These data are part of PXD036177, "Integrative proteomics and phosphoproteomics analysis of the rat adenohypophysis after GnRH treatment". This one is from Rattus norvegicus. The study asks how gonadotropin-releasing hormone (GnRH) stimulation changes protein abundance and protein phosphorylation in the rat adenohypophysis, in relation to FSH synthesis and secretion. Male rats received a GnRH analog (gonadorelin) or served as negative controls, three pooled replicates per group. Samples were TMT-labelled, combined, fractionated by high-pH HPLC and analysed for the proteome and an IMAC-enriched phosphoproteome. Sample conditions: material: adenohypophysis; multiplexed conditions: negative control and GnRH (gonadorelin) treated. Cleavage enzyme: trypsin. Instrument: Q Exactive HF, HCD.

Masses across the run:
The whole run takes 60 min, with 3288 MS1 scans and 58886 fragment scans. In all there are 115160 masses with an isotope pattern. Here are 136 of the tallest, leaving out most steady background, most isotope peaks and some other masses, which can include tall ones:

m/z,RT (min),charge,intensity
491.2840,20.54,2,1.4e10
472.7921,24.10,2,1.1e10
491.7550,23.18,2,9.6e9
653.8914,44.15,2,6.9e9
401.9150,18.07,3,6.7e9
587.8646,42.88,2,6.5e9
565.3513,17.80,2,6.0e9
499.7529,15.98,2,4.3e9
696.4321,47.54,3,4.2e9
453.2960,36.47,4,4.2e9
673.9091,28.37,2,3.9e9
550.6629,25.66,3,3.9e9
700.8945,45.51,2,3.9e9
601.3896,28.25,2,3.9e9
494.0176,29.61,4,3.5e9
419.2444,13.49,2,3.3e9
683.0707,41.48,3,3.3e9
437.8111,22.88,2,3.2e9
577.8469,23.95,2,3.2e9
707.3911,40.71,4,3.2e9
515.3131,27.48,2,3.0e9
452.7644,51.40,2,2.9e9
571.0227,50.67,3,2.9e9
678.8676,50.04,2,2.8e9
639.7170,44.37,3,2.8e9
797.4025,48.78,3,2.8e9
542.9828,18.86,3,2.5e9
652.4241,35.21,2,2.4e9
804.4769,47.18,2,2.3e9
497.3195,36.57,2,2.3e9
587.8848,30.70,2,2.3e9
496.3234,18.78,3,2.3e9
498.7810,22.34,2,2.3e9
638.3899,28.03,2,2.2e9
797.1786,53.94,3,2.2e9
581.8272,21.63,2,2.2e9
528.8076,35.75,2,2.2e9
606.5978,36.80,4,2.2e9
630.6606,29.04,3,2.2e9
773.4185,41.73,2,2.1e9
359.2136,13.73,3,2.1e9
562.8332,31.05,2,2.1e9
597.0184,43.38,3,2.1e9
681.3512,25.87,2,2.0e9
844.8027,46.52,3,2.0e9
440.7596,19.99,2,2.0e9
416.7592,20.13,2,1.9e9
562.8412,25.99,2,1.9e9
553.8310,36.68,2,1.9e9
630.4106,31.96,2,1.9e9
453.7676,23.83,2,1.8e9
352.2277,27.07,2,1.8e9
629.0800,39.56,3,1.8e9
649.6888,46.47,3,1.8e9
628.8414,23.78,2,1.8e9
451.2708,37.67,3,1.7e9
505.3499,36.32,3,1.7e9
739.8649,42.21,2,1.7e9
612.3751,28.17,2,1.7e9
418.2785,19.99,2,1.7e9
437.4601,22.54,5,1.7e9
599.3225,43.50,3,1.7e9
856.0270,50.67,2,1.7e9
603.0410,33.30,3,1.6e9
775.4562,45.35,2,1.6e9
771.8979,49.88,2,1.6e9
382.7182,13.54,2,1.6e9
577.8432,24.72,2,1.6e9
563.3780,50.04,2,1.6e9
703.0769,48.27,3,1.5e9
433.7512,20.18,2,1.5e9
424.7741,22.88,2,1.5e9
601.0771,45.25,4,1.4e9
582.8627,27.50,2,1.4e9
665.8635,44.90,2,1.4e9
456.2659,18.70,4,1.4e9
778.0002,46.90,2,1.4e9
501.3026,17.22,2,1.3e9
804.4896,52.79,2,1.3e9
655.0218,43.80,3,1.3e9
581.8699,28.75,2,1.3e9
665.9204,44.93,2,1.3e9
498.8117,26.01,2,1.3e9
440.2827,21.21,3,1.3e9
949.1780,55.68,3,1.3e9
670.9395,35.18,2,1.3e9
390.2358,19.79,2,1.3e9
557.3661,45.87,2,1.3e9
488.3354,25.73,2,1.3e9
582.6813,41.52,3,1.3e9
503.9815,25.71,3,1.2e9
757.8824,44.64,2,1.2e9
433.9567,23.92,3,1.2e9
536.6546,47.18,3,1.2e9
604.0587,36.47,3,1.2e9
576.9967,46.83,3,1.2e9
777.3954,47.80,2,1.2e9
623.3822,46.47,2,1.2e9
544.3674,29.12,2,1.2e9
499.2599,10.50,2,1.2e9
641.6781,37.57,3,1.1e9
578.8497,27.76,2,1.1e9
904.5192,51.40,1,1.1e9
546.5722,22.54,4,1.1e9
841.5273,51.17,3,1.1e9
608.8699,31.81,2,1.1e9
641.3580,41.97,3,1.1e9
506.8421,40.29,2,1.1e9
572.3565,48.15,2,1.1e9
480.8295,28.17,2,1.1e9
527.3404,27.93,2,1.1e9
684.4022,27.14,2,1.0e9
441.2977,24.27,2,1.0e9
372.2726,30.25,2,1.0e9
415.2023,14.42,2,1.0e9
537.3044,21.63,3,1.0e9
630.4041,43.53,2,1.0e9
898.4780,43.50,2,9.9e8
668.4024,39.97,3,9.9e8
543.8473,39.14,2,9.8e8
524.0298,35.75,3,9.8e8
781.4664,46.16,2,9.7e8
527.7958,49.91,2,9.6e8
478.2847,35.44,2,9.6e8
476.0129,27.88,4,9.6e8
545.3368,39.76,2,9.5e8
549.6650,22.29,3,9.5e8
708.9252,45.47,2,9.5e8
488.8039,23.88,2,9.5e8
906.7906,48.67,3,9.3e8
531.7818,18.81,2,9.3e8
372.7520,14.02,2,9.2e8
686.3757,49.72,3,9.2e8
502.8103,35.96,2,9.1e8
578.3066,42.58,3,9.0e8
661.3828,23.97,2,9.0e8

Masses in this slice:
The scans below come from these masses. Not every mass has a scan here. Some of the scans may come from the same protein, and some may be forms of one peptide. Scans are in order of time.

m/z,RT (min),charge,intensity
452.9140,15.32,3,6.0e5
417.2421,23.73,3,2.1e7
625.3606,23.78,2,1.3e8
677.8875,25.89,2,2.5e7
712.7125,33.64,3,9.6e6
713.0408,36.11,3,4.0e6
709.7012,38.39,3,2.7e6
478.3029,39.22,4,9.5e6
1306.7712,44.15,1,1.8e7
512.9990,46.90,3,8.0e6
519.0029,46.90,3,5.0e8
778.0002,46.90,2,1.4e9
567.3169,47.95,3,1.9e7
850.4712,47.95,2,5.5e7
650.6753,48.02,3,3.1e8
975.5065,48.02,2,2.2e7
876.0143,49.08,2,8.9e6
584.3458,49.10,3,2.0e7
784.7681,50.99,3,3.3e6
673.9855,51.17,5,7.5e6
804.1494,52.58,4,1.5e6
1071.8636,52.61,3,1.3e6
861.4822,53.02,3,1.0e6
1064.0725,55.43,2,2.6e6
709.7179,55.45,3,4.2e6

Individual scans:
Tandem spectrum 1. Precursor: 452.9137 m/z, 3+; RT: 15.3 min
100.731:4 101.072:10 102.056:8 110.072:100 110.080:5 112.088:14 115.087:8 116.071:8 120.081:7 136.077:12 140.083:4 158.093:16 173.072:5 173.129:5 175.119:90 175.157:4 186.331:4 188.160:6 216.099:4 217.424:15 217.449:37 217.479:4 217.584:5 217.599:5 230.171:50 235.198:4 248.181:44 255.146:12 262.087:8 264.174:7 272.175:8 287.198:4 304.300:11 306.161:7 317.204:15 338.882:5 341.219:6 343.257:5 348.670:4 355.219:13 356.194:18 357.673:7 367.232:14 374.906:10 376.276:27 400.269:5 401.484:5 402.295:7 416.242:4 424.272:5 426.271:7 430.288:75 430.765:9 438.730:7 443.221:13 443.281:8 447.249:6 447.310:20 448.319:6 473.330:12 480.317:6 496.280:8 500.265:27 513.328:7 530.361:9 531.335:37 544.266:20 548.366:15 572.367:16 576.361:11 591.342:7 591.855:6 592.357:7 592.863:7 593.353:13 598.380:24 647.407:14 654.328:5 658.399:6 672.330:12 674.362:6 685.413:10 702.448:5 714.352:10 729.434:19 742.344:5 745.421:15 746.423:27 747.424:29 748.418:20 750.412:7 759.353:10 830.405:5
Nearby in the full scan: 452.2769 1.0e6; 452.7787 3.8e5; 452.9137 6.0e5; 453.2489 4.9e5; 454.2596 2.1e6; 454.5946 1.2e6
Proposed peptide: (tmt)-SLPASQTHMR
Posterior probability: 0.99
Other possibilities: none close
Assigned peaks:
m/z 101.072: imm Q
m/z 110.072: imm H
m/z 112.088: imm R-NH3
m/z 158.093: y_1-NH3
m/z 175.119: y_1
m/z 230.171: whole tag
m/z 306.161: y_2
m/z 317.204: b_1
m/z 402.295: a_2
m/z 430.288: b_2
m/z 443.221: y_3
m/z 544.266: y_4
m/z 598.380: b_4
m/z 672.330: y_5
m/z 685.413: b_5
m/z 759.353: y_6
m/z 830.405: y_7

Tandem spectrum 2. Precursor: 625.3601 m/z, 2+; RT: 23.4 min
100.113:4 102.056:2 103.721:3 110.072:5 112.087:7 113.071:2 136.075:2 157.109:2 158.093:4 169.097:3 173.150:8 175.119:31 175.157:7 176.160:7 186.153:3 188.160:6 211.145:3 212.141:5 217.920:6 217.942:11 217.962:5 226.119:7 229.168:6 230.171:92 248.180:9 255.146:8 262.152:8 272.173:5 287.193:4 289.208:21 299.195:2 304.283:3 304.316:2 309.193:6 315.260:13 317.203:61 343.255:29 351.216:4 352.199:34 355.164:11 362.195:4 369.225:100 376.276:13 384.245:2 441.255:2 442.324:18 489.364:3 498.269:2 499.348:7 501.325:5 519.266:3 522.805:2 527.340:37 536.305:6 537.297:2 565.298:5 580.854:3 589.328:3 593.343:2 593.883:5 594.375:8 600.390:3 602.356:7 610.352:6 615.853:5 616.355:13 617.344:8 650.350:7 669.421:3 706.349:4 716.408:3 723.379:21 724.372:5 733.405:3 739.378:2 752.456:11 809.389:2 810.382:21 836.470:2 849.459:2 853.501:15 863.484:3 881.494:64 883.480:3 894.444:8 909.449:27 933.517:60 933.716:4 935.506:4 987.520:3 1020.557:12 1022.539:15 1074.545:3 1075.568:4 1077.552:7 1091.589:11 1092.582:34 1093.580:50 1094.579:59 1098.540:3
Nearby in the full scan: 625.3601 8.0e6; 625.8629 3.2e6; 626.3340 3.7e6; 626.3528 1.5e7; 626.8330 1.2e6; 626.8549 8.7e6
Proposed peptide: (tmt)-SPLPQEPPR
Posterior probability: 0.99
Other possibilities: none close
Assigned peaks:
m/z 102.056: imm E
m/z 112.087: imm R-NH3
m/z 157.109: y_1-H2O
m/z 158.093: y_1-NH3
m/z 175.119: y_1
m/z 211.145: internal PL
m/z 226.119: internal PQ
m/z 230.171: whole tag
m/z 255.146: y_2-NH3
m/z 272.173: y_2
m/z 289.208: a_1
m/z 317.203: b_1
m/z 351.216: y_3-H2O
m/z 352.199: y_3-NH3
m/z 355.164: internal PQE
m/z 362.195: y_6^2
m/z 369.225: y_3
m/z 498.269: y_4
m/z 499.348: a_3
m/z 527.340: b_3
m/z 565.298: internal PLPQE
m/z 616.355: p-H2O^2
m/z 706.349: y_6-NH3
m/z 723.379: y_6
m/z 752.456: b_5
m/z 836.470: y_7
m/z 853.501: a_6
m/z 863.484: b_6-H2O
m/z 881.494: b_6
m/z 933.517: y_8

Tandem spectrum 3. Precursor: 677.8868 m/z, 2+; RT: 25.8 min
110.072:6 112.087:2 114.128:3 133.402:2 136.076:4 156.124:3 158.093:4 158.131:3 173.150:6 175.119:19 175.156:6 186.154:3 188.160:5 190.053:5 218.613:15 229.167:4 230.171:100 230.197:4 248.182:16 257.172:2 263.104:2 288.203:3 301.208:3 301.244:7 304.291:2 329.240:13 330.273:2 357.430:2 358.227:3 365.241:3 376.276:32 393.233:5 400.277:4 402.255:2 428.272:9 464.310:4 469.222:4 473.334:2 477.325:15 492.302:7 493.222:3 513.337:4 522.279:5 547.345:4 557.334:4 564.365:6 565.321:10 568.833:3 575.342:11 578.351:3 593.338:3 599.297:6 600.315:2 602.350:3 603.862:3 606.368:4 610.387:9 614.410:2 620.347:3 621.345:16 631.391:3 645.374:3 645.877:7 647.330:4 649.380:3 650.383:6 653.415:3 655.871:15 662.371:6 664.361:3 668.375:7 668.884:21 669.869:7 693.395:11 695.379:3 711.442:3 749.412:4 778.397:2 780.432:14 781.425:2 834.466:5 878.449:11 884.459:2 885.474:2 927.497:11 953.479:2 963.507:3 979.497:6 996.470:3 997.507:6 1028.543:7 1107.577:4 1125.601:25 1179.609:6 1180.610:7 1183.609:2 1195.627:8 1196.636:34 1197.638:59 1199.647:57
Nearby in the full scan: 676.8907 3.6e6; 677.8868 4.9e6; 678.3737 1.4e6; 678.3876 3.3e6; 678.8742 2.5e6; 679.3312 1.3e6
Proposed peptide: (tmt)-PTFSSETK(tmt)
Posterior probability: 0.99
Other possibilities: none close
Assigned peaks:
m/z 230.171: whole tag
m/z 376.276: y_1
m/z 400.277: a_2
m/z 428.272: b_2
m/z 477.325: y_2
m/z 547.345: a_3
m/z 557.334: b_3-H2O
m/z 575.342: b_3
m/z 606.368: y_3
m/z 662.371: b_4
m/z 668.884: p-H2O^2
m/z 693.395: y_4
m/z 749.412: b_5
m/z 780.432: y_5
m/z 878.449: b_6
m/z 927.497: y_6
m/z 979.497: b_7
m/z 1028.543: y_7

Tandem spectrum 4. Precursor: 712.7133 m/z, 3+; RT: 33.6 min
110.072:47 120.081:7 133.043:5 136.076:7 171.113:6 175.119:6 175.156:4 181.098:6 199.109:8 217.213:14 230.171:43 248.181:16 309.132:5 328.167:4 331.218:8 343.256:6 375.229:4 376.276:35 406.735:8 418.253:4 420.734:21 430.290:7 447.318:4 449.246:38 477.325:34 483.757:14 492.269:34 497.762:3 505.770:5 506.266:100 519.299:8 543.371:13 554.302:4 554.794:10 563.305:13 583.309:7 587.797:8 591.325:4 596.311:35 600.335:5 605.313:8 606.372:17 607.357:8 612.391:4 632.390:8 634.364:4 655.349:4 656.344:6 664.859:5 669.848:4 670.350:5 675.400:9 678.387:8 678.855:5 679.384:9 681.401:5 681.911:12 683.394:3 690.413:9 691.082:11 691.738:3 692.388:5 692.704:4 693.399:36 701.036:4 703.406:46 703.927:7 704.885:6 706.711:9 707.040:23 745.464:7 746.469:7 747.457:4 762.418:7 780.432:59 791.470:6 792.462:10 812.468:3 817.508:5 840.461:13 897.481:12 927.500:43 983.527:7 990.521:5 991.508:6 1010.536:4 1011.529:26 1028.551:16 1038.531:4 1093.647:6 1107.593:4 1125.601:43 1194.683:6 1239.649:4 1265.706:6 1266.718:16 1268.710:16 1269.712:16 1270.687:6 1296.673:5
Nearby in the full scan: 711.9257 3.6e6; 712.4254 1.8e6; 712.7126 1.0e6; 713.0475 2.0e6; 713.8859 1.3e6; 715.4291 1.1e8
Compared with scan 3, the neutral mass is about 781.36 Da heavier. Recurring here: that scan's y_1, y_2, y_3, y_4, y_5, y_6 and y_7.
Proposed peptide: (tmt)-ISLC(cam)HGNPTFSSETK(tmt)
Posterior probability: 0.99
Other possibilities: none close
Assigned peaks:
m/z 110.072: imm H
m/z 120.081: imm F
m/z 133.043: imm C(cam)
m/z 171.113: internal PT-CO
m/z 181.098: internal PT-H2O
m/z 199.109: internal PT
m/z 230.171: whole tag
m/z 309.132: internal HGN
m/z 343.256: b_1
m/z 376.276: y_1
m/z 420.734: b_5^2
m/z 430.290: b_2
m/z 449.246: b_6^2
m/z 477.325: y_2
m/z 505.770: y_7-H2O^2
m/z 506.266: b_7^2
m/z 543.371: b_3
m/z 554.302: y_8-H2O^2
m/z 554.794: b_8^2
m/z 563.305: y_8^2
m/z 596.311: b_9-H2O^2
m/z 605.313: b_9^2
m/z 606.372: y_3
m/z 669.848: b_10-H2O^2
m/z 670.350: b_10-H2O^2 M+1
m/z 678.855: b_10^2
m/z 693.399: y_4
m/z 703.406: b_4
m/z 706.711: p-H2O^3
m/z 707.040: p-NH3^3
m/z 762.418: y_5-H2O
m/z 780.432: y_5
m/z 812.468: a_5
m/z 840.461: b_5
m/z 897.481: b_6
m/z 927.500: y_6
m/z 983.527: a_7
m/z 1010.536: y_7-H2O
m/z 1011.529: b_7
m/z 1028.551: y_7
m/z 1107.593: y_8-H2O
m/z 1125.601: y_8
m/z 1239.649: y_9
m/z 1296.673: y_10
Probable co-eluting peptide: (tmt)-TSTILAC(cam)AK(tmt) (2+, m/z 711.93): b_2 418.253, y_2 447.318, b_3 519.299, y_4 678.387, b_5 745.464, y_5 791.470

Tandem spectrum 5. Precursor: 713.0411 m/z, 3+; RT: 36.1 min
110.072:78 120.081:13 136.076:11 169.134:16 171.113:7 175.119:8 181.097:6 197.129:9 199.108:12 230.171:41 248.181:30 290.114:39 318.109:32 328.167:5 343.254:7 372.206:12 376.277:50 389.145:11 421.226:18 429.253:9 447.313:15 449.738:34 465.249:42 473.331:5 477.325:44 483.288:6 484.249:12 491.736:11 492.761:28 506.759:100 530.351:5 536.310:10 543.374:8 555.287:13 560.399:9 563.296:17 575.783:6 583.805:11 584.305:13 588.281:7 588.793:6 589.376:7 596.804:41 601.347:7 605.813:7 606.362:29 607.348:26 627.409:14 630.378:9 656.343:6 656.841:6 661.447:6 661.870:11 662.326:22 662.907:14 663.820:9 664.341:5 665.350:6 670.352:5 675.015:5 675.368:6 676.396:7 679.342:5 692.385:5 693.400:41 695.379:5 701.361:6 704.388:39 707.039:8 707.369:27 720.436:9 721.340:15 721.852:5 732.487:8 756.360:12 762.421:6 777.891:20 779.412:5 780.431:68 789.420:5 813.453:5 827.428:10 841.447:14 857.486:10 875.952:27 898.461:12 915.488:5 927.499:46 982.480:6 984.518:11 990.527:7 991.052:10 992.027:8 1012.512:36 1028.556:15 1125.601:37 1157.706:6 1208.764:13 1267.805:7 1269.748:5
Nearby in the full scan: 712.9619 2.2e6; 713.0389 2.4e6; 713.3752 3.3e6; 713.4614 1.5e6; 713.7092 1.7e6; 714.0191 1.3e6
Proposed peptide: no reliable match

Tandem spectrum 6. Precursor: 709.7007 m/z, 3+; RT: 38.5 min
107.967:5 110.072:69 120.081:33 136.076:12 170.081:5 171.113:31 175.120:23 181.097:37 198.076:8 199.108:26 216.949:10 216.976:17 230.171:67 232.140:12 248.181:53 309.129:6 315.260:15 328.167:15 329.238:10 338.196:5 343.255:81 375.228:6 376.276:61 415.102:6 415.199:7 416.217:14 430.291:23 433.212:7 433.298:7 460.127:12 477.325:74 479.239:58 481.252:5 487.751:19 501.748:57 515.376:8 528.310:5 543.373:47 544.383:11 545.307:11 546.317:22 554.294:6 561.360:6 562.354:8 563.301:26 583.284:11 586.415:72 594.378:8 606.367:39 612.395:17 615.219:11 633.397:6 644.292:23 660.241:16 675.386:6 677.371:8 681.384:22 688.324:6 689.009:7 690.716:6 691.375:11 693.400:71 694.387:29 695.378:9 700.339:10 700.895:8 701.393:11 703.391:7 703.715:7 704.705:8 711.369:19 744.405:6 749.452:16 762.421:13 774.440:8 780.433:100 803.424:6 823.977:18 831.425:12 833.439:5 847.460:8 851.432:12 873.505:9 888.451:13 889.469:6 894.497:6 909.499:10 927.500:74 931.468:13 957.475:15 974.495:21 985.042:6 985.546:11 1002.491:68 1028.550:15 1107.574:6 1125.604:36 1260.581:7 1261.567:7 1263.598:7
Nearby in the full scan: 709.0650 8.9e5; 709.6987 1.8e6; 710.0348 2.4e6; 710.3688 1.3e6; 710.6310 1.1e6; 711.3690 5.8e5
Compared with scan 4, this peptide measures about 9.04 Da lighter. The peaks in common include scan 4's y_2, y_3, y_4, y_5, y_6, y_7, y_8 and y_8^2. Moved by the same mass, divided by the ion's charge: scan 4's b_5 to 831.425, b_5^2 to 416.217, b_6 to 888.451, b_7 to 1002.491, b_7^2 to 501.748.
Proposed peptide: (tmt)-ISLC(triox)HGNPTFSSETK(tmt)
Posterior probability: 0.90
Other possibilities: none close
Assigned peaks:
m/z 110.072: imm H
m/z 120.081: imm F
m/z 171.113: internal PT-CO
m/z 181.097: internal PT-H2O
m/z 199.108: internal PT
m/z 230.171: whole tag
m/z 309.129: internal HGN
m/z 315.260: a_1
m/z 338.196: y_4-H2O^2
m/z 343.255: b_1
m/z 376.276: y_1
m/z 416.217: b_5^2
m/z 430.291: b_2
m/z 433.212: internal PTFS
m/z 460.127: internal C(triox)HGN
m/z 477.325: y_2
m/z 501.748: b_7^2
m/z 515.376: a_3
m/z 543.373: b_3
m/z 554.294: y_8-H2O^2
m/z 563.301: y_8^2
m/z 606.367: y_3
m/z 675.386: y_4-H2O
m/z 693.400: y_4
m/z 762.421: y_5-H2O
m/z 780.433: y_5
m/z 831.425: b_5
m/z 888.451: b_6
m/z 909.499: y_6-H2O
m/z 927.500: y_6
m/z 974.495: a_7
m/z 1002.491: b_7
m/z 1028.550: y_7
m/z 1125.604: y_8

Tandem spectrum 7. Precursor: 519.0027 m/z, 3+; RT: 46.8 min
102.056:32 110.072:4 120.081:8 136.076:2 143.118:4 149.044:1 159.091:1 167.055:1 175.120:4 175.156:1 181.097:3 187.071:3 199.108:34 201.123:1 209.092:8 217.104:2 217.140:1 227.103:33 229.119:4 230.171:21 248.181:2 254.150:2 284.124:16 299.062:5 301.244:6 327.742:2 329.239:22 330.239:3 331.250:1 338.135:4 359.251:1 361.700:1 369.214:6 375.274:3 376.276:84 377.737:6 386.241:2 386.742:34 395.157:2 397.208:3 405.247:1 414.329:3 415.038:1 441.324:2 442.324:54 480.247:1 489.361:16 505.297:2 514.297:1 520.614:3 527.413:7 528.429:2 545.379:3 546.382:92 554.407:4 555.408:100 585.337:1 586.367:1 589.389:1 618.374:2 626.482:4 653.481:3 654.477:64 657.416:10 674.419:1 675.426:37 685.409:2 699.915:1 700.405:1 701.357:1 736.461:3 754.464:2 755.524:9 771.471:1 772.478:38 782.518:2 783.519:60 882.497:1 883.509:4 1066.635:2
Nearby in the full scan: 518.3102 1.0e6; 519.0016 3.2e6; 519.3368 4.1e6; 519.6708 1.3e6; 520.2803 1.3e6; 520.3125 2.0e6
Proposed peptide: (tmt)-VLIVEPEGIK(tmt)
Posterior probability: 0.99
Other possibilities: none close
Assigned peaks:
m/z 102.056: imm E
m/z 187.071: internal EG
m/z 199.108: internal EP-CO
m/z 201.123: internal VE-CO
m/z 209.092: internal EP-H2O
m/z 227.103: internal EP
m/z 229.119: internal VE
m/z 230.171: whole tag
m/z 284.124: internal PEG
m/z 301.244: a_1
m/z 329.239: b_1
m/z 359.251: y_1-NH3
m/z 376.276: y_1
m/z 377.737: y_5-H2O^2
m/z 386.742: y_5^2
m/z 397.208: internal PEGI
m/z 414.329: a_2
m/z 442.324: b_2
m/z 489.361: y_2
m/z 527.413: a_3
m/z 546.382: y_3
m/z 555.408: b_3
m/z 626.482: a_4
m/z 654.477: b_4
m/z 657.416: y_4-H2O
m/z 675.426: y_4
m/z 754.464: y_5-H2O
m/z 755.524: a_5
m/z 772.478: y_5
m/z 783.519: b_5
m/z 883.509: y_6-H2O
m/z 1066.635: b_8

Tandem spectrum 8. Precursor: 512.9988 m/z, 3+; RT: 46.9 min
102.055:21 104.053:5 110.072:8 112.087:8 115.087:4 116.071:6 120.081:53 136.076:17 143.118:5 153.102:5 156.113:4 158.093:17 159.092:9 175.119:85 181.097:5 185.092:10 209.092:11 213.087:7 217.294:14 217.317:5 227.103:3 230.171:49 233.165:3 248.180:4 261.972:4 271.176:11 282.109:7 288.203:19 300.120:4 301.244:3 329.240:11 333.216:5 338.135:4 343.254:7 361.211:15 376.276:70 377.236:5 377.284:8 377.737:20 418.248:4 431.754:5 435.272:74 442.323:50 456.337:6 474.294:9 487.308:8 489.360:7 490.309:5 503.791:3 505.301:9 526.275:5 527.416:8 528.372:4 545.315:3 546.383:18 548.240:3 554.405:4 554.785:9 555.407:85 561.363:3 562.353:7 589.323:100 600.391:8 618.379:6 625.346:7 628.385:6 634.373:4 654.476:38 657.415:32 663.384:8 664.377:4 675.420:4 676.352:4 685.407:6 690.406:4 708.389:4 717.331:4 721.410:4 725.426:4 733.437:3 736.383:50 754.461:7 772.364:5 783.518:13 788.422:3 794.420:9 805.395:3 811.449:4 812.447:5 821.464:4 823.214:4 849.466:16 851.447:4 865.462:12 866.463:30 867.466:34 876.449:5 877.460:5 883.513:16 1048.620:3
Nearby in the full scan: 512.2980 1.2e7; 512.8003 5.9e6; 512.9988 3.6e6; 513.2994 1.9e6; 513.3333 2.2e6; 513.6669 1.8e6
Compared with scan 7, the neutral mass is about 18.01 Da lighter. Recurring here: that scan's b_1, b_2, b_3, b_4, b_5, y_1, y_2 and y_3. Moved by the same mass, divided by the ion's charge: that scan's b_8 to 1048.620, y_4 to 657.415, y_5 to 754.461, y_5^2 to 377.737.
Proposed peptide: (tmt)-VLIVEPE(-h2o)GIK(tmt)
Posterior probability: 0.80
Other possibilities: another sequence or form - 0.20
Assigned peaks:
m/z 102.055: imm E
m/z 230.171: whole tag
m/z 301.244: a_1
m/z 329.240: b_1
m/z 338.135: internal EPE(-h2o)
m/z 376.276: y_1
m/z 377.737: y_5^2
m/z 442.323: b_2
m/z 489.360: y_2
m/z 527.416: a_3
m/z 528.372: y_3-H2O
m/z 546.383: y_3
m/z 555.407: b_3
m/z 654.476: b_4
m/z 657.415: y_4
m/z 754.461: y_5
m/z 783.518: b_5
m/z 883.513: y_6
m/z 1048.620: b_8

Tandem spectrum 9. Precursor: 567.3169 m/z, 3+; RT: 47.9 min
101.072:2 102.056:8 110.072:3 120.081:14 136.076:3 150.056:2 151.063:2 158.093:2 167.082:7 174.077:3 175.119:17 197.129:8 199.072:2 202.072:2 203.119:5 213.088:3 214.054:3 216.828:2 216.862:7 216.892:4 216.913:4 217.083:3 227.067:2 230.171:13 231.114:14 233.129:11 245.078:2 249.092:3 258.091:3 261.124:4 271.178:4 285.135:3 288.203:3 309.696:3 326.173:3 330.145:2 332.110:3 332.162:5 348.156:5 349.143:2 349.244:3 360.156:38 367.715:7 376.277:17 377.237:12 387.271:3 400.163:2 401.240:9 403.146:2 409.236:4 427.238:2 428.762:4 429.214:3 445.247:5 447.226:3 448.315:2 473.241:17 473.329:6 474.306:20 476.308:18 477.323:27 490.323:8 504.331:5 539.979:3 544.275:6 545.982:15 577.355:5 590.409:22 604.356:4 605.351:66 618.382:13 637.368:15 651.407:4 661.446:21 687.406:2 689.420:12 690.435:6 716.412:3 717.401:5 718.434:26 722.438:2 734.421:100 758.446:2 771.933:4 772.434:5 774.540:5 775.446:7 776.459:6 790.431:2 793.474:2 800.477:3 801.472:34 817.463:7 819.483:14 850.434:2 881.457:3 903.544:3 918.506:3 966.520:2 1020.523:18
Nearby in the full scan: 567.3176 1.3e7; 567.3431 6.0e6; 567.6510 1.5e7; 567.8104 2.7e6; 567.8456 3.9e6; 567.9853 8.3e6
Proposed peptide: (tmt)-FVELTM(ox)PYSVIR
Posterior probability: 0.99
Other possibilities: none close
Assigned peaks:
m/z 102.056: imm E
m/z 120.081: imm F
m/z 136.076: imm Y
m/z 158.093: y_1-NH3
m/z 175.119: y_1
m/z 230.171: whole tag
m/z 233.129: internal PY-CO
m/z 249.092: internal TM(ox)
m/z 261.124: internal PY
m/z 271.178: y_2-NH3
m/z 288.203: y_2
m/z 330.145: internal PYS-H2O
m/z 348.156: internal PYS
m/z 349.244: a_1
m/z 367.715: y_6^2
m/z 377.237: b_1
m/z 387.271: y_3
m/z 447.226: internal PYSV
m/z 448.315: a_2
m/z 474.306: y_4
m/z 476.308: b_2
m/z 545.982: p-CH4SO^3
m/z 577.355: a_3
m/z 605.351: b_3
m/z 637.368: y_5
m/z 716.412: y_6-H2O
m/z 717.401: y_6-NH3
m/z 718.434: b_4
m/z 734.421: y_6
m/z 801.472: b_5-H2O
m/z 817.463: y_7-CH4SO
m/z 819.483: b_5
m/z 881.457: y_7
m/z 918.506: y_8-CH4SO
m/z 966.520: b_6

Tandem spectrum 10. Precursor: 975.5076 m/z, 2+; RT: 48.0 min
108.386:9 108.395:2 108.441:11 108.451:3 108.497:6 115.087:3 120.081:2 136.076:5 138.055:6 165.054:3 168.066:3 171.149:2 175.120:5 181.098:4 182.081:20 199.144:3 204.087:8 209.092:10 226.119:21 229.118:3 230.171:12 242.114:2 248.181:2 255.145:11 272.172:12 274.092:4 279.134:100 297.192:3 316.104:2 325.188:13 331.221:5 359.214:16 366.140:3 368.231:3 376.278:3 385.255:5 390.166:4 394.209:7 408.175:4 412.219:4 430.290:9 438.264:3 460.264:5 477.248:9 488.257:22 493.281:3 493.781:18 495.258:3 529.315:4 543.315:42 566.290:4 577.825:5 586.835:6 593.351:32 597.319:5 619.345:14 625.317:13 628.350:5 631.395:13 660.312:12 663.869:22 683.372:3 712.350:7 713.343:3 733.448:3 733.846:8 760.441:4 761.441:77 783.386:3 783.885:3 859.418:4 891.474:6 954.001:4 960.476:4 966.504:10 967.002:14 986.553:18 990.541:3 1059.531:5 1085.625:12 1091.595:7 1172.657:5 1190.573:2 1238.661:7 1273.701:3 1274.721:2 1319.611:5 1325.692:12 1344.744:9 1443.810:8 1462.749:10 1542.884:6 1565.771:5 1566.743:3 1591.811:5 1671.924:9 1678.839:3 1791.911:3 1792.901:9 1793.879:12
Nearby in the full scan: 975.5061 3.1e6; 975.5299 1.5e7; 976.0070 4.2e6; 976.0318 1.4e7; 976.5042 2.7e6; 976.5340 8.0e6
Proposed peptide: (tmt)-EEHSFTVMEFVLPR
Posterior probability: 0.99
Other possibilities: none close
Assigned peaks:
m/z 120.081: imm F
m/z 175.120: y_1
m/z 230.171: whole tag
m/z 255.145: y_2-NH3
m/z 272.172: y_2
m/z 331.221: a_1
m/z 359.214: b_1
m/z 368.231: y_3-NH3
m/z 385.255: y_3
m/z 460.264: a_2
m/z 488.257: b_2
m/z 597.319: a_3
m/z 625.317: b_3
m/z 631.395: y_5
m/z 660.312: b_9^2
m/z 712.350: b_4
m/z 733.846: b_10^2
m/z 760.441: y_6
m/z 783.386: b_11^2
m/z 783.885: b_11^2 M+1
m/z 859.418: b_5
m/z 891.474: y_7
m/z 960.476: b_6
m/z 966.504: p-H2O^2
m/z 967.002: p-NH3^2
m/z 990.541: y_8
m/z 1059.531: b_7
m/z 1091.595: y_9
m/z 1190.573: b_8
m/z 1238.661: y_10
m/z 1319.611: b_9
m/z 1325.692: y_11
m/z 1462.749: y_12
m/z 1565.771: b_11
m/z 1591.811: y_13
m/z 1678.839: b_12

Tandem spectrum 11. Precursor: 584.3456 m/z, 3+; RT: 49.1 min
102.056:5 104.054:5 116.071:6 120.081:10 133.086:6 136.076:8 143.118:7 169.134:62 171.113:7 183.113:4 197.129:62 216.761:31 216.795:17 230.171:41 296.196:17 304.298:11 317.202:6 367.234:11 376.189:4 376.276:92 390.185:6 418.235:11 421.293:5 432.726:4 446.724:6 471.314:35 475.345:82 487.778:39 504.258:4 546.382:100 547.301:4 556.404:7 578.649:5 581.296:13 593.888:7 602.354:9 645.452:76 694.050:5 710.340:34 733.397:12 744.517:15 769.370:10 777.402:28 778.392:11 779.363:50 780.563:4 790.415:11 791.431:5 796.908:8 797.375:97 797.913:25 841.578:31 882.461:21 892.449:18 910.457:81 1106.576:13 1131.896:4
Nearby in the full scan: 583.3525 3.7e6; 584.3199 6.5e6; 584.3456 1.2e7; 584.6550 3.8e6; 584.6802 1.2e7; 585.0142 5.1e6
Proposed peptide: (tmt)-GMYESLPVVAVK(tmt)
Posterior probability: 0.99
Other possibilities: none close
Assigned peaks:
m/z 102.056: imm E
m/z 104.054: imm M
m/z 136.076: imm Y
m/z 143.118: internal VA-CO
m/z 169.134: internal PV-CO
m/z 171.113: internal VA
m/z 197.129: internal PV
m/z 230.171: whole tag
m/z 296.196: internal PVV
m/z 367.234: internal PVVA
m/z 376.276: y_1
m/z 418.235: b_2
m/z 421.293: y_6^2
m/z 475.345: y_2
m/z 546.382: y_3
m/z 581.296: b_3
m/z 645.452: y_4
m/z 710.340: b_4
m/z 744.517: y_5
m/z 779.363: b_5-H2O
m/z 797.375: b_5
m/z 841.578: y_6
m/z 882.461: a_6
m/z 892.449: b_6-H2O
m/z 910.457: b_6
m/z 1106.576: b_8

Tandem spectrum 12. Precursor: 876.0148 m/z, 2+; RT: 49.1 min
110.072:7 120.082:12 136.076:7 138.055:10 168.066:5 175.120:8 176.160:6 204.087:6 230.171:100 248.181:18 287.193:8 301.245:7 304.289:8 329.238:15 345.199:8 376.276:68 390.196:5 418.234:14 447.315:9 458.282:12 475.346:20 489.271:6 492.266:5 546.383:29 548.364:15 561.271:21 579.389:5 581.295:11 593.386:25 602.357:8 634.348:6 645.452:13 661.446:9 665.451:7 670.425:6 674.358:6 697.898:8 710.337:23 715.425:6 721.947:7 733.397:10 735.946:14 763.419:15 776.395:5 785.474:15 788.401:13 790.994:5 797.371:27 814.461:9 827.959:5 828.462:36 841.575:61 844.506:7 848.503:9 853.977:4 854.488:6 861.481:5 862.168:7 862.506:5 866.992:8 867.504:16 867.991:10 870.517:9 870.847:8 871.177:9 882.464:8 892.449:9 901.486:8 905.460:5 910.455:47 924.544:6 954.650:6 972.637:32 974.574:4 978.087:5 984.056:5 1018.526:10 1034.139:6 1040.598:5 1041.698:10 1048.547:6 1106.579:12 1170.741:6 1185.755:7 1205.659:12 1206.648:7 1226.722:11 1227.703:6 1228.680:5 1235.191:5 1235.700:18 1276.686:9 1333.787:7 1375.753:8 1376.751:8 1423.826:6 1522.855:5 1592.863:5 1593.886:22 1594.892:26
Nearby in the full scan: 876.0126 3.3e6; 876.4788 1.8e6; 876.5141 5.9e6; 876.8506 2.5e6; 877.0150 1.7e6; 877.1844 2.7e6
The same neutral mass as scan 11, in a different charge state and at about the same time. Shared peaks include that scan's b_5, b_6, b_8, y_1, y_2, y_3, y_4 and y_6.
Proposed peptide: (tmt)-GMYESLPVVAVK(tmt)
Posterior probability: 0.99
Other possibilities: none close
Assigned peaks:
m/z 136.076: imm Y
m/z 230.171: whole tag
m/z 287.193: b_1
m/z 376.276: y_1
m/z 418.234: b_2
m/z 475.346: y_2
m/z 546.383: y_3
m/z 581.295: b_3
m/z 645.452: y_4
m/z 710.337: b_4
m/z 797.371: b_5
m/z 841.575: y_6
m/z 867.504: p-NH3^2
m/z 882.464: a_6
m/z 892.449: b_6-H2O
m/z 910.455: b_6
m/z 954.650: y_7
m/z 1041.698: y_8
m/z 1106.579: b_8
m/z 1170.741: y_9
m/z 1205.659: b_9
m/z 1276.686: b_10
m/z 1333.787: y_10
m/z 1375.753: b_11
m/z 1376.751: b_11 M+1
Probable co-eluting peptide: (tmt)-DTDINIFSYK(tmt)PTLLTAK(tmt) (3+, m/z 876.52): y_2 447.315, y_3 548.364, b_3 561.271, y_4 661.446, b_4 674.358, b_5 788.401, b_6 901.486, y_7 972.637

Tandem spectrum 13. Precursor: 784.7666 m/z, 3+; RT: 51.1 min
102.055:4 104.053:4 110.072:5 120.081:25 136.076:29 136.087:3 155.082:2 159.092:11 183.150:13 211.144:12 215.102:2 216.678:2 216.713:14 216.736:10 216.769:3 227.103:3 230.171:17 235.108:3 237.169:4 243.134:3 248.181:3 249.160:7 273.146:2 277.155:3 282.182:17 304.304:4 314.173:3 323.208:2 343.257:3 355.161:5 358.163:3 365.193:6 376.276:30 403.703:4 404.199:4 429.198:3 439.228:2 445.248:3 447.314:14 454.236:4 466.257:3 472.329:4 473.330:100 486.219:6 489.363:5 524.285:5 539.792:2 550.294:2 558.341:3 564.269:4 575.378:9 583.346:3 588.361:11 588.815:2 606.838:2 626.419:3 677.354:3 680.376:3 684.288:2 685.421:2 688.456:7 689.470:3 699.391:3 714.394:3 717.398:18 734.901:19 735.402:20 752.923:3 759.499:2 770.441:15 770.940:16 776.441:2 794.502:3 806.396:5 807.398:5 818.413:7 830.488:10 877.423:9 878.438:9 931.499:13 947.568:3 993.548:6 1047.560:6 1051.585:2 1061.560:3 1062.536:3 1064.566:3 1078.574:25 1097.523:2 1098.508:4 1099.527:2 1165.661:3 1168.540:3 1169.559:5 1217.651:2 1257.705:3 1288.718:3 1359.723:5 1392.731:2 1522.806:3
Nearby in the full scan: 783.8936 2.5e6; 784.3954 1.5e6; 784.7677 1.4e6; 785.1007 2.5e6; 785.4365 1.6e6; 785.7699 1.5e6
Proposed peptide: NLHPLNELFPLAYIEDPK(tmt)
Posterior probability: 0.99
Other possibilities: none close
Assigned peaks:
m/z 102.055: imm E
m/z 110.072: imm H
m/z 120.081: imm F
m/z 136.076: imm Y
m/z 183.150: internal PL-CO
m/z 211.144: internal PL
m/z 230.171: whole tag
m/z 235.108: internal AY
m/z 237.169: y_2^2
m/z 243.134: internal EL
m/z 249.160: internal YI-CO
m/z 277.155: internal YI
m/z 282.182: internal PLA
m/z 358.163: internal IED
m/z 365.193: b_3
m/z 376.276: y_1
m/z 445.248: internal PLAY
m/z 466.257: b_8^2
m/z 473.330: y_2
m/z 524.285: y_7-NH3^2
m/z 539.792: b_9^2
m/z 588.361: y_3
m/z 680.376: b_12^2
m/z 699.391: y_4-H2O
m/z 717.398: y_4
m/z 818.413: b_7
m/z 830.488: y_5
m/z 931.499: b_8
m/z 993.548: y_6
m/z 1047.560: y_7-NH3
m/z 1061.560: b_9-NH3
m/z 1064.566: y_7
m/z 1078.574: b_9
m/z 1257.705: y_9-NH3
m/z 1288.718: b_11
m/z 1359.723: b_12
m/z 1522.806: b_13

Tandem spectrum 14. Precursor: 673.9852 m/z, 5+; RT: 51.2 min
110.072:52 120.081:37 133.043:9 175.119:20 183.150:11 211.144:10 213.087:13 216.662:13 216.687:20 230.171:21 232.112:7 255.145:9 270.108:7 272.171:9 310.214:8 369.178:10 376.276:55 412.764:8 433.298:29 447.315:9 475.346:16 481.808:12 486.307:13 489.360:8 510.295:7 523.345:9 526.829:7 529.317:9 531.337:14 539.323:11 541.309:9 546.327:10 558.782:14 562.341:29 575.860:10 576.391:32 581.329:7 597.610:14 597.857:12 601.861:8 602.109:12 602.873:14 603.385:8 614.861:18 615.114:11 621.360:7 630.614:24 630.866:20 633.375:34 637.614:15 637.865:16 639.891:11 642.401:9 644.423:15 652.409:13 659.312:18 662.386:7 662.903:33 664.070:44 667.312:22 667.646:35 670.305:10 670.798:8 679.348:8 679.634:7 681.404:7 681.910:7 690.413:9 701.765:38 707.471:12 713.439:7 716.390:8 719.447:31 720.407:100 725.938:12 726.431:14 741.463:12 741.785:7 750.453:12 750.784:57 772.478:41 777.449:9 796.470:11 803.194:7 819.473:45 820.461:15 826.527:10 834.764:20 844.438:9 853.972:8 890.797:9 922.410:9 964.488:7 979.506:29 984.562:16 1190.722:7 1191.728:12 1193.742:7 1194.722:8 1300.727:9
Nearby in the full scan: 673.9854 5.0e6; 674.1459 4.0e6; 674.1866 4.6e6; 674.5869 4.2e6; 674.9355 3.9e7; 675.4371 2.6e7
Proposed peptide: (tmt)-K(tmt)LFDELVVDK(tmt)DLFHC(cam)VSFTIPR
Posterior probability: 0.99
Other possibilities: none close
Assigned peaks:
m/z 110.072: imm H
m/z 120.081: imm F
m/z 133.043: imm C(cam)
m/z 175.119: y_1
m/z 230.171: whole tag
m/z 255.145: y_2-NH3
m/z 272.171: y_2
m/z 481.808: b_4^2
m/z 486.307: y_4
m/z 546.327: b_5^2
m/z 558.782: y_9^2
m/z 602.873: b_6^2
m/z 633.375: y_5
m/z 652.409: b_7^2
m/z 664.070: b_11^3
m/z 701.765: b_12^3
m/z 720.407: y_6
m/z 750.453: b_9-H2O^2
m/z 750.784: b_13^3
m/z 796.470: b_14^3
m/z 819.473: y_7
m/z 979.506: y_8
Probable co-eluting peptide: (tmt)-SLTLQPDPIVVPGDVIVSAEGK(tmt) (4+, m/z 673.90): y_1 376.276, y_2 433.298, b_3 531.337, y_3 562.341, b_4 644.423, b_5 772.478, b_7 984.562, y_11 1300.727

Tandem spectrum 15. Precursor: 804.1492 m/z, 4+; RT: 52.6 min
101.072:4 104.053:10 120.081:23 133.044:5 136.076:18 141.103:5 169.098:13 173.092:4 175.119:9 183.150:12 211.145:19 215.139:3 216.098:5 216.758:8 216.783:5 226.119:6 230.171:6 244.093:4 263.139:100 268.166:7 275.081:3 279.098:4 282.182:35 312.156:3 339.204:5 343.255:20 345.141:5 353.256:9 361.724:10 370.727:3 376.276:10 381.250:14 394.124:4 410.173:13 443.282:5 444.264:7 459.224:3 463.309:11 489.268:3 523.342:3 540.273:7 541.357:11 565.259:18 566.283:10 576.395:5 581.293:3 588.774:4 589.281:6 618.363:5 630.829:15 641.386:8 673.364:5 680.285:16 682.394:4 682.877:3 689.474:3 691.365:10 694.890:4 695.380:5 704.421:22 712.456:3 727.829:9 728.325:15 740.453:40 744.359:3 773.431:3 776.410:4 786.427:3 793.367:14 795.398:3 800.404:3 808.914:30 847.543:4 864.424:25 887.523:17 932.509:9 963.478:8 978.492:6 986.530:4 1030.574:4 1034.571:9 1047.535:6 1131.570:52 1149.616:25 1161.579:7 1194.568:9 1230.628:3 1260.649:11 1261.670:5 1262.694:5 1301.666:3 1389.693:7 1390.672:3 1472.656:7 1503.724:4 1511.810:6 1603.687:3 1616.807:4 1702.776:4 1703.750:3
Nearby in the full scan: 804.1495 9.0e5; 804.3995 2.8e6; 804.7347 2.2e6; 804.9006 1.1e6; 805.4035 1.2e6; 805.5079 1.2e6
Proposed peptide: (tmt)-LPTYC(cam)NTDYDMVPLAVPAVALDSSTDR
Posterior probability: 0.99
Other possibilities: none close
Assigned peaks:
m/z 104.053: imm M
m/z 133.044: imm C(cam)
m/z 136.076: imm Y
m/z 175.119: y_1
m/z 230.171: whole tag
m/z 268.166: internal AVP
m/z 282.182: internal PLA
m/z 339.204: internal AVPA
m/z 343.255: b_1
m/z 381.250: internal VPLA
m/z 394.124: internal DYD
m/z 523.342: b_3-H2O
m/z 541.357: b_3
m/z 565.259: y_5
m/z 566.283: y_11^2
m/z 680.285: y_6
m/z 704.421: b_4
m/z 793.367: y_7
m/z 963.478: y_9
m/z 978.492: b_6
m/z 1131.570: y_11
m/z 1194.568: b_8
m/z 1230.628: y_12
m/z 1301.666: y_13
m/z 1472.656: b_10
m/z 1511.810: y_15
m/z 1603.687: b_11
m/z 1702.776: b_12

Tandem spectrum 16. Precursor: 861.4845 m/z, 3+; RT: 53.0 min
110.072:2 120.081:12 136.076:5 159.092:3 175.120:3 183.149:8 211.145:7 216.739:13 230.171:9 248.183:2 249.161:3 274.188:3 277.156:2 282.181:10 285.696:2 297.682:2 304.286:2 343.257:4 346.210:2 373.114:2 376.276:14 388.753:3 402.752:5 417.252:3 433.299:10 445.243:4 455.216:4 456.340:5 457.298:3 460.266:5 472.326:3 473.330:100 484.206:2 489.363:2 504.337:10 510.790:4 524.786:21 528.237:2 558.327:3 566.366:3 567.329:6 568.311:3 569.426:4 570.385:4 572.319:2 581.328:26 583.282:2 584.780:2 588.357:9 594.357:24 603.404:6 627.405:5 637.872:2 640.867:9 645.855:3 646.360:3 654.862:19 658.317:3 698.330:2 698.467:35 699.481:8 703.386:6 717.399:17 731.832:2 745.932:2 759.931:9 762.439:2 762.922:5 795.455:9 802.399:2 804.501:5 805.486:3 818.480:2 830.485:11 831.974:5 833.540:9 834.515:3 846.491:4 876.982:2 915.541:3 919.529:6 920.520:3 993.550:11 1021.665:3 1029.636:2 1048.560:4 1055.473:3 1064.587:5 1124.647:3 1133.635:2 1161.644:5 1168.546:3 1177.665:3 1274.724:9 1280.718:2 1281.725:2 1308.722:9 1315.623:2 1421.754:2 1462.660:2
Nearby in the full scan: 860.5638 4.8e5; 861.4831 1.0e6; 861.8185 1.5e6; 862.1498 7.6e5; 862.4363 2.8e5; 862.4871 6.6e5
Compared with scan 13, this peptide measures about 230.15 Da heavier. The peaks in common include scan 13's y_1, y_2, y_3, y_4, y_5, y_6 and y_7. Moved by the same mass, divided by the ion's charge: scan 13's b_7 to 1048.560, b_8 to 1161.644, b_8^2 to 581.328, b_9 to 1308.722, b_9^2 to 654.862.
Proposed peptide: (tmt)-NLHPLN(deam)ELFPLAYIEDPK(tmt)
Posterior probability: 0.98
Other possibilities: none close
Assigned peaks:
m/z 110.072: imm H
m/z 120.081: imm F
m/z 136.076: imm Y
m/z 183.149: internal PL-CO
m/z 211.145: internal PL
m/z 230.171: whole tag
m/z 249.161: internal YI-CO
m/z 277.156: internal YI
m/z 282.181: internal PLA
m/z 297.682: b_3^2
m/z 346.210: b_4^2
m/z 376.276: y_1
m/z 402.752: b_5^2
m/z 445.243: internal PLAY
m/z 455.216: internal PLN(deam)E
m/z 457.298: b_2
m/z 460.266: b_6^2
m/z 473.330: y_2
m/z 524.786: b_7^2
m/z 558.327: internal PLAYI
m/z 566.366: a_3
m/z 572.319: b_8-H2O^2
m/z 581.328: b_8^2
m/z 588.357: y_3
m/z 594.357: b_3
m/z 637.872: y_9^2
m/z 645.855: b_9-H2O^2
m/z 646.360: b_9-H2O^2 M+1
m/z 654.862: b_9^2
m/z 703.386: b_10^2
m/z 717.399: y_4
m/z 759.931: b_11^2
m/z 795.455: b_12^2
m/z 804.501: b_5
m/z 830.485: y_5
m/z 876.982: b_13^2
m/z 919.529: b_6
m/z 993.550: y_6
m/z 1048.560: b_7
m/z 1064.587: y_7
m/z 1161.644: b_8
m/z 1177.665: y_8
m/z 1274.724: y_9
m/z 1280.718: a_9
m/z 1281.725: a_9 M+1
m/z 1308.722: b_9

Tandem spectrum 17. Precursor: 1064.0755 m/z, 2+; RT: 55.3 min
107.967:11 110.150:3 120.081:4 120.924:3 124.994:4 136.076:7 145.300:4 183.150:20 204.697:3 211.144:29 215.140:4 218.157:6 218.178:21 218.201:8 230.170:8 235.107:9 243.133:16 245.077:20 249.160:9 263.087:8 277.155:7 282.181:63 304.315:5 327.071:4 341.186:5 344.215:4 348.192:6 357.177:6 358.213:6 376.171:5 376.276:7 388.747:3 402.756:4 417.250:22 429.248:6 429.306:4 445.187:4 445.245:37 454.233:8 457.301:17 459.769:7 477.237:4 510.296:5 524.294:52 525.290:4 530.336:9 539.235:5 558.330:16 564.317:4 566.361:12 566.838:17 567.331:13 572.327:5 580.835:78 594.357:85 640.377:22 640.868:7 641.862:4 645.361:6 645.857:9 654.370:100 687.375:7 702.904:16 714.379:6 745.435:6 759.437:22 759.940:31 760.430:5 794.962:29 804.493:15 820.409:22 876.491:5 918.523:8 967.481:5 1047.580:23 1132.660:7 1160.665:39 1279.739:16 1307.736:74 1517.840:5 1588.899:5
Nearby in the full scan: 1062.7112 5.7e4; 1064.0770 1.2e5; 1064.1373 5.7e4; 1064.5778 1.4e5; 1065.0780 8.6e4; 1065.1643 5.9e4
Against scan 16, the neutral mass is about 455.30 Da lighter. Shared peaks include that scan's b_2, b_3 and b_5.
Proposed peptide: (tmt)-NLHPLNELFPLAYIED
Posterior probability: 0.99
Other possibilities: none close
Assigned peaks:
m/z 120.081: imm F
m/z 136.076: imm Y
m/z 183.150: internal PL-CO
m/z 211.144: internal PL
m/z 215.140: internal EL-CO
m/z 230.170: whole tag
m/z 235.107: internal AY
m/z 243.133: internal EL
m/z 245.077: y_2-H2O
m/z 249.160: internal YI-CO
m/z 263.087: y_2
m/z 277.155: internal YI
m/z 282.181: internal PLA
m/z 344.215: b_1
m/z 348.192: internal LAY
m/z 357.177: internal LNE
m/z 358.213: internal LFP
m/z 376.171: y_3
m/z 429.248: internal FPLA
m/z 429.306: a_2
m/z 445.245: internal PLAY
m/z 454.233: internal PLNE
m/z 457.301: b_2
m/z 477.237: internal AYIE
m/z 539.235: y_4
m/z 558.330: internal PLAYI
m/z 566.361: a_3
m/z 572.327: b_8-NH3^2
m/z 580.835: b_8^2
m/z 594.357: b_3
m/z 645.361: b_9-H2O^2
m/z 645.857: b_9-NH3^2
m/z 654.370: b_9^2
m/z 687.375: internal PLAYIE
m/z 702.904: b_10^2
m/z 714.379: internal PLNELF
m/z 759.437: b_11^2
m/z 759.940: b_11^2 M+1
m/z 794.962: b_12^2
m/z 804.493: b_5
m/z 820.409: y_7
m/z 876.491: b_13^2
m/z 918.523: b_6
m/z 967.481: y_8
m/z 1047.580: b_7
m/z 1160.665: b_8
m/z 1279.739: a_9
m/z 1307.736: b_9
m/z 1588.899: b_12

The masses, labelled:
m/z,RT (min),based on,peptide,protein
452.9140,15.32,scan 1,(tmt)-SLPASQTHMR,A1i3 (or a close relative)
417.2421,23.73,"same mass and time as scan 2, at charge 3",(tmt)-SPLPQEPPR,A1i3
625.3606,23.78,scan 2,(tmt)-SPLPQEPPR,A1i3
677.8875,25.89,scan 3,(tmt)-PTFSSETK(tmt),A1i3
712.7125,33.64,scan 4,(tmt)-ISLC(cam)HGNPTFSSETK(tmt),A1i3
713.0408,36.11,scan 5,unlabelled,-
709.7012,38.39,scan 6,(tmt)-ISLC(triox)HGNPTFSSETK(tmt),A1i3
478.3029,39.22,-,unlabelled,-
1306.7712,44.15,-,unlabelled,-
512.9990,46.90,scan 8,(tmt)-VLIVEPE(-h2o)GIK(tmt) (uncertain),"A1i3 (or a close relative), if the peptide is right"
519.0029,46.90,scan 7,(tmt)-VLIVEPEGIK(tmt),A1i3 (or a close relative)
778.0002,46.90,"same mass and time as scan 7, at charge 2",(tmt)-VLIVEPEGIK(tmt),A1i3 (or a close relative)
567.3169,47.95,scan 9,(tmt)-FVELTM(ox)PYSVIR,A1i3 (or a close relative)
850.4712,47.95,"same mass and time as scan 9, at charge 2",(tmt)-FVELTM(ox)PYSVIR,A1i3 (or a close relative)
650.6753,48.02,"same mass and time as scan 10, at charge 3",(tmt)-EEHSFTVMEFVLPR,A1i3 (or a close relative)
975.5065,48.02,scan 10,(tmt)-EEHSFTVMEFVLPR,A1i3 (or a close relative)
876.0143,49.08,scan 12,(tmt)-GMYESLPVVAVK(tmt),A1i3
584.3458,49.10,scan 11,(tmt)-GMYESLPVVAVK(tmt),A1i3
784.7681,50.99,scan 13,NLHPLNELFPLAYIEDPK(tmt),A1i3 (or a close relative)
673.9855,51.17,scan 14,(tmt)-K(tmt)LFDELVVDK(tmt)DLFHC(cam)VSFTIPR,A1i3
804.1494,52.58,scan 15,(tmt)-LPTYC(cam)NTDYDMVPLAVPAVALDSSTDR,A1i3
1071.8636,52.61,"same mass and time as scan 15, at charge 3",(tmt)-LPTYC(cam)NTDYDMVPLAVPAVALDSSTDR,A1i3
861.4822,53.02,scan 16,(tmt)-NLHPLN(deam)ELFPLAYIEDPK(tmt),A1i3 (or a close relative)
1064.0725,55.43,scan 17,(tmt)-NLHPLNELFPLAYIED,A1i3 (or a close relative)
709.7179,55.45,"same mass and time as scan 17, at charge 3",(tmt)-NLHPLNELFPLAYIED,A1i3 (or a close relative)

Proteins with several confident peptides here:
- Scans 1, 2, 3, 4, 6, 7, 9, 10, 11, 12, 13, 14, 15, 16 and 17: 12 peptides of Alpha-1-inhibitor 3 (A1i3, P14046). These scans cover residues 72-93, 154-171, 215-228, 266-280, 577-586, 674-721, 796-807 and 905-914 of its 1477 residues. 6 of the peptides could also come from a close relative. Scan 8 may belong here too.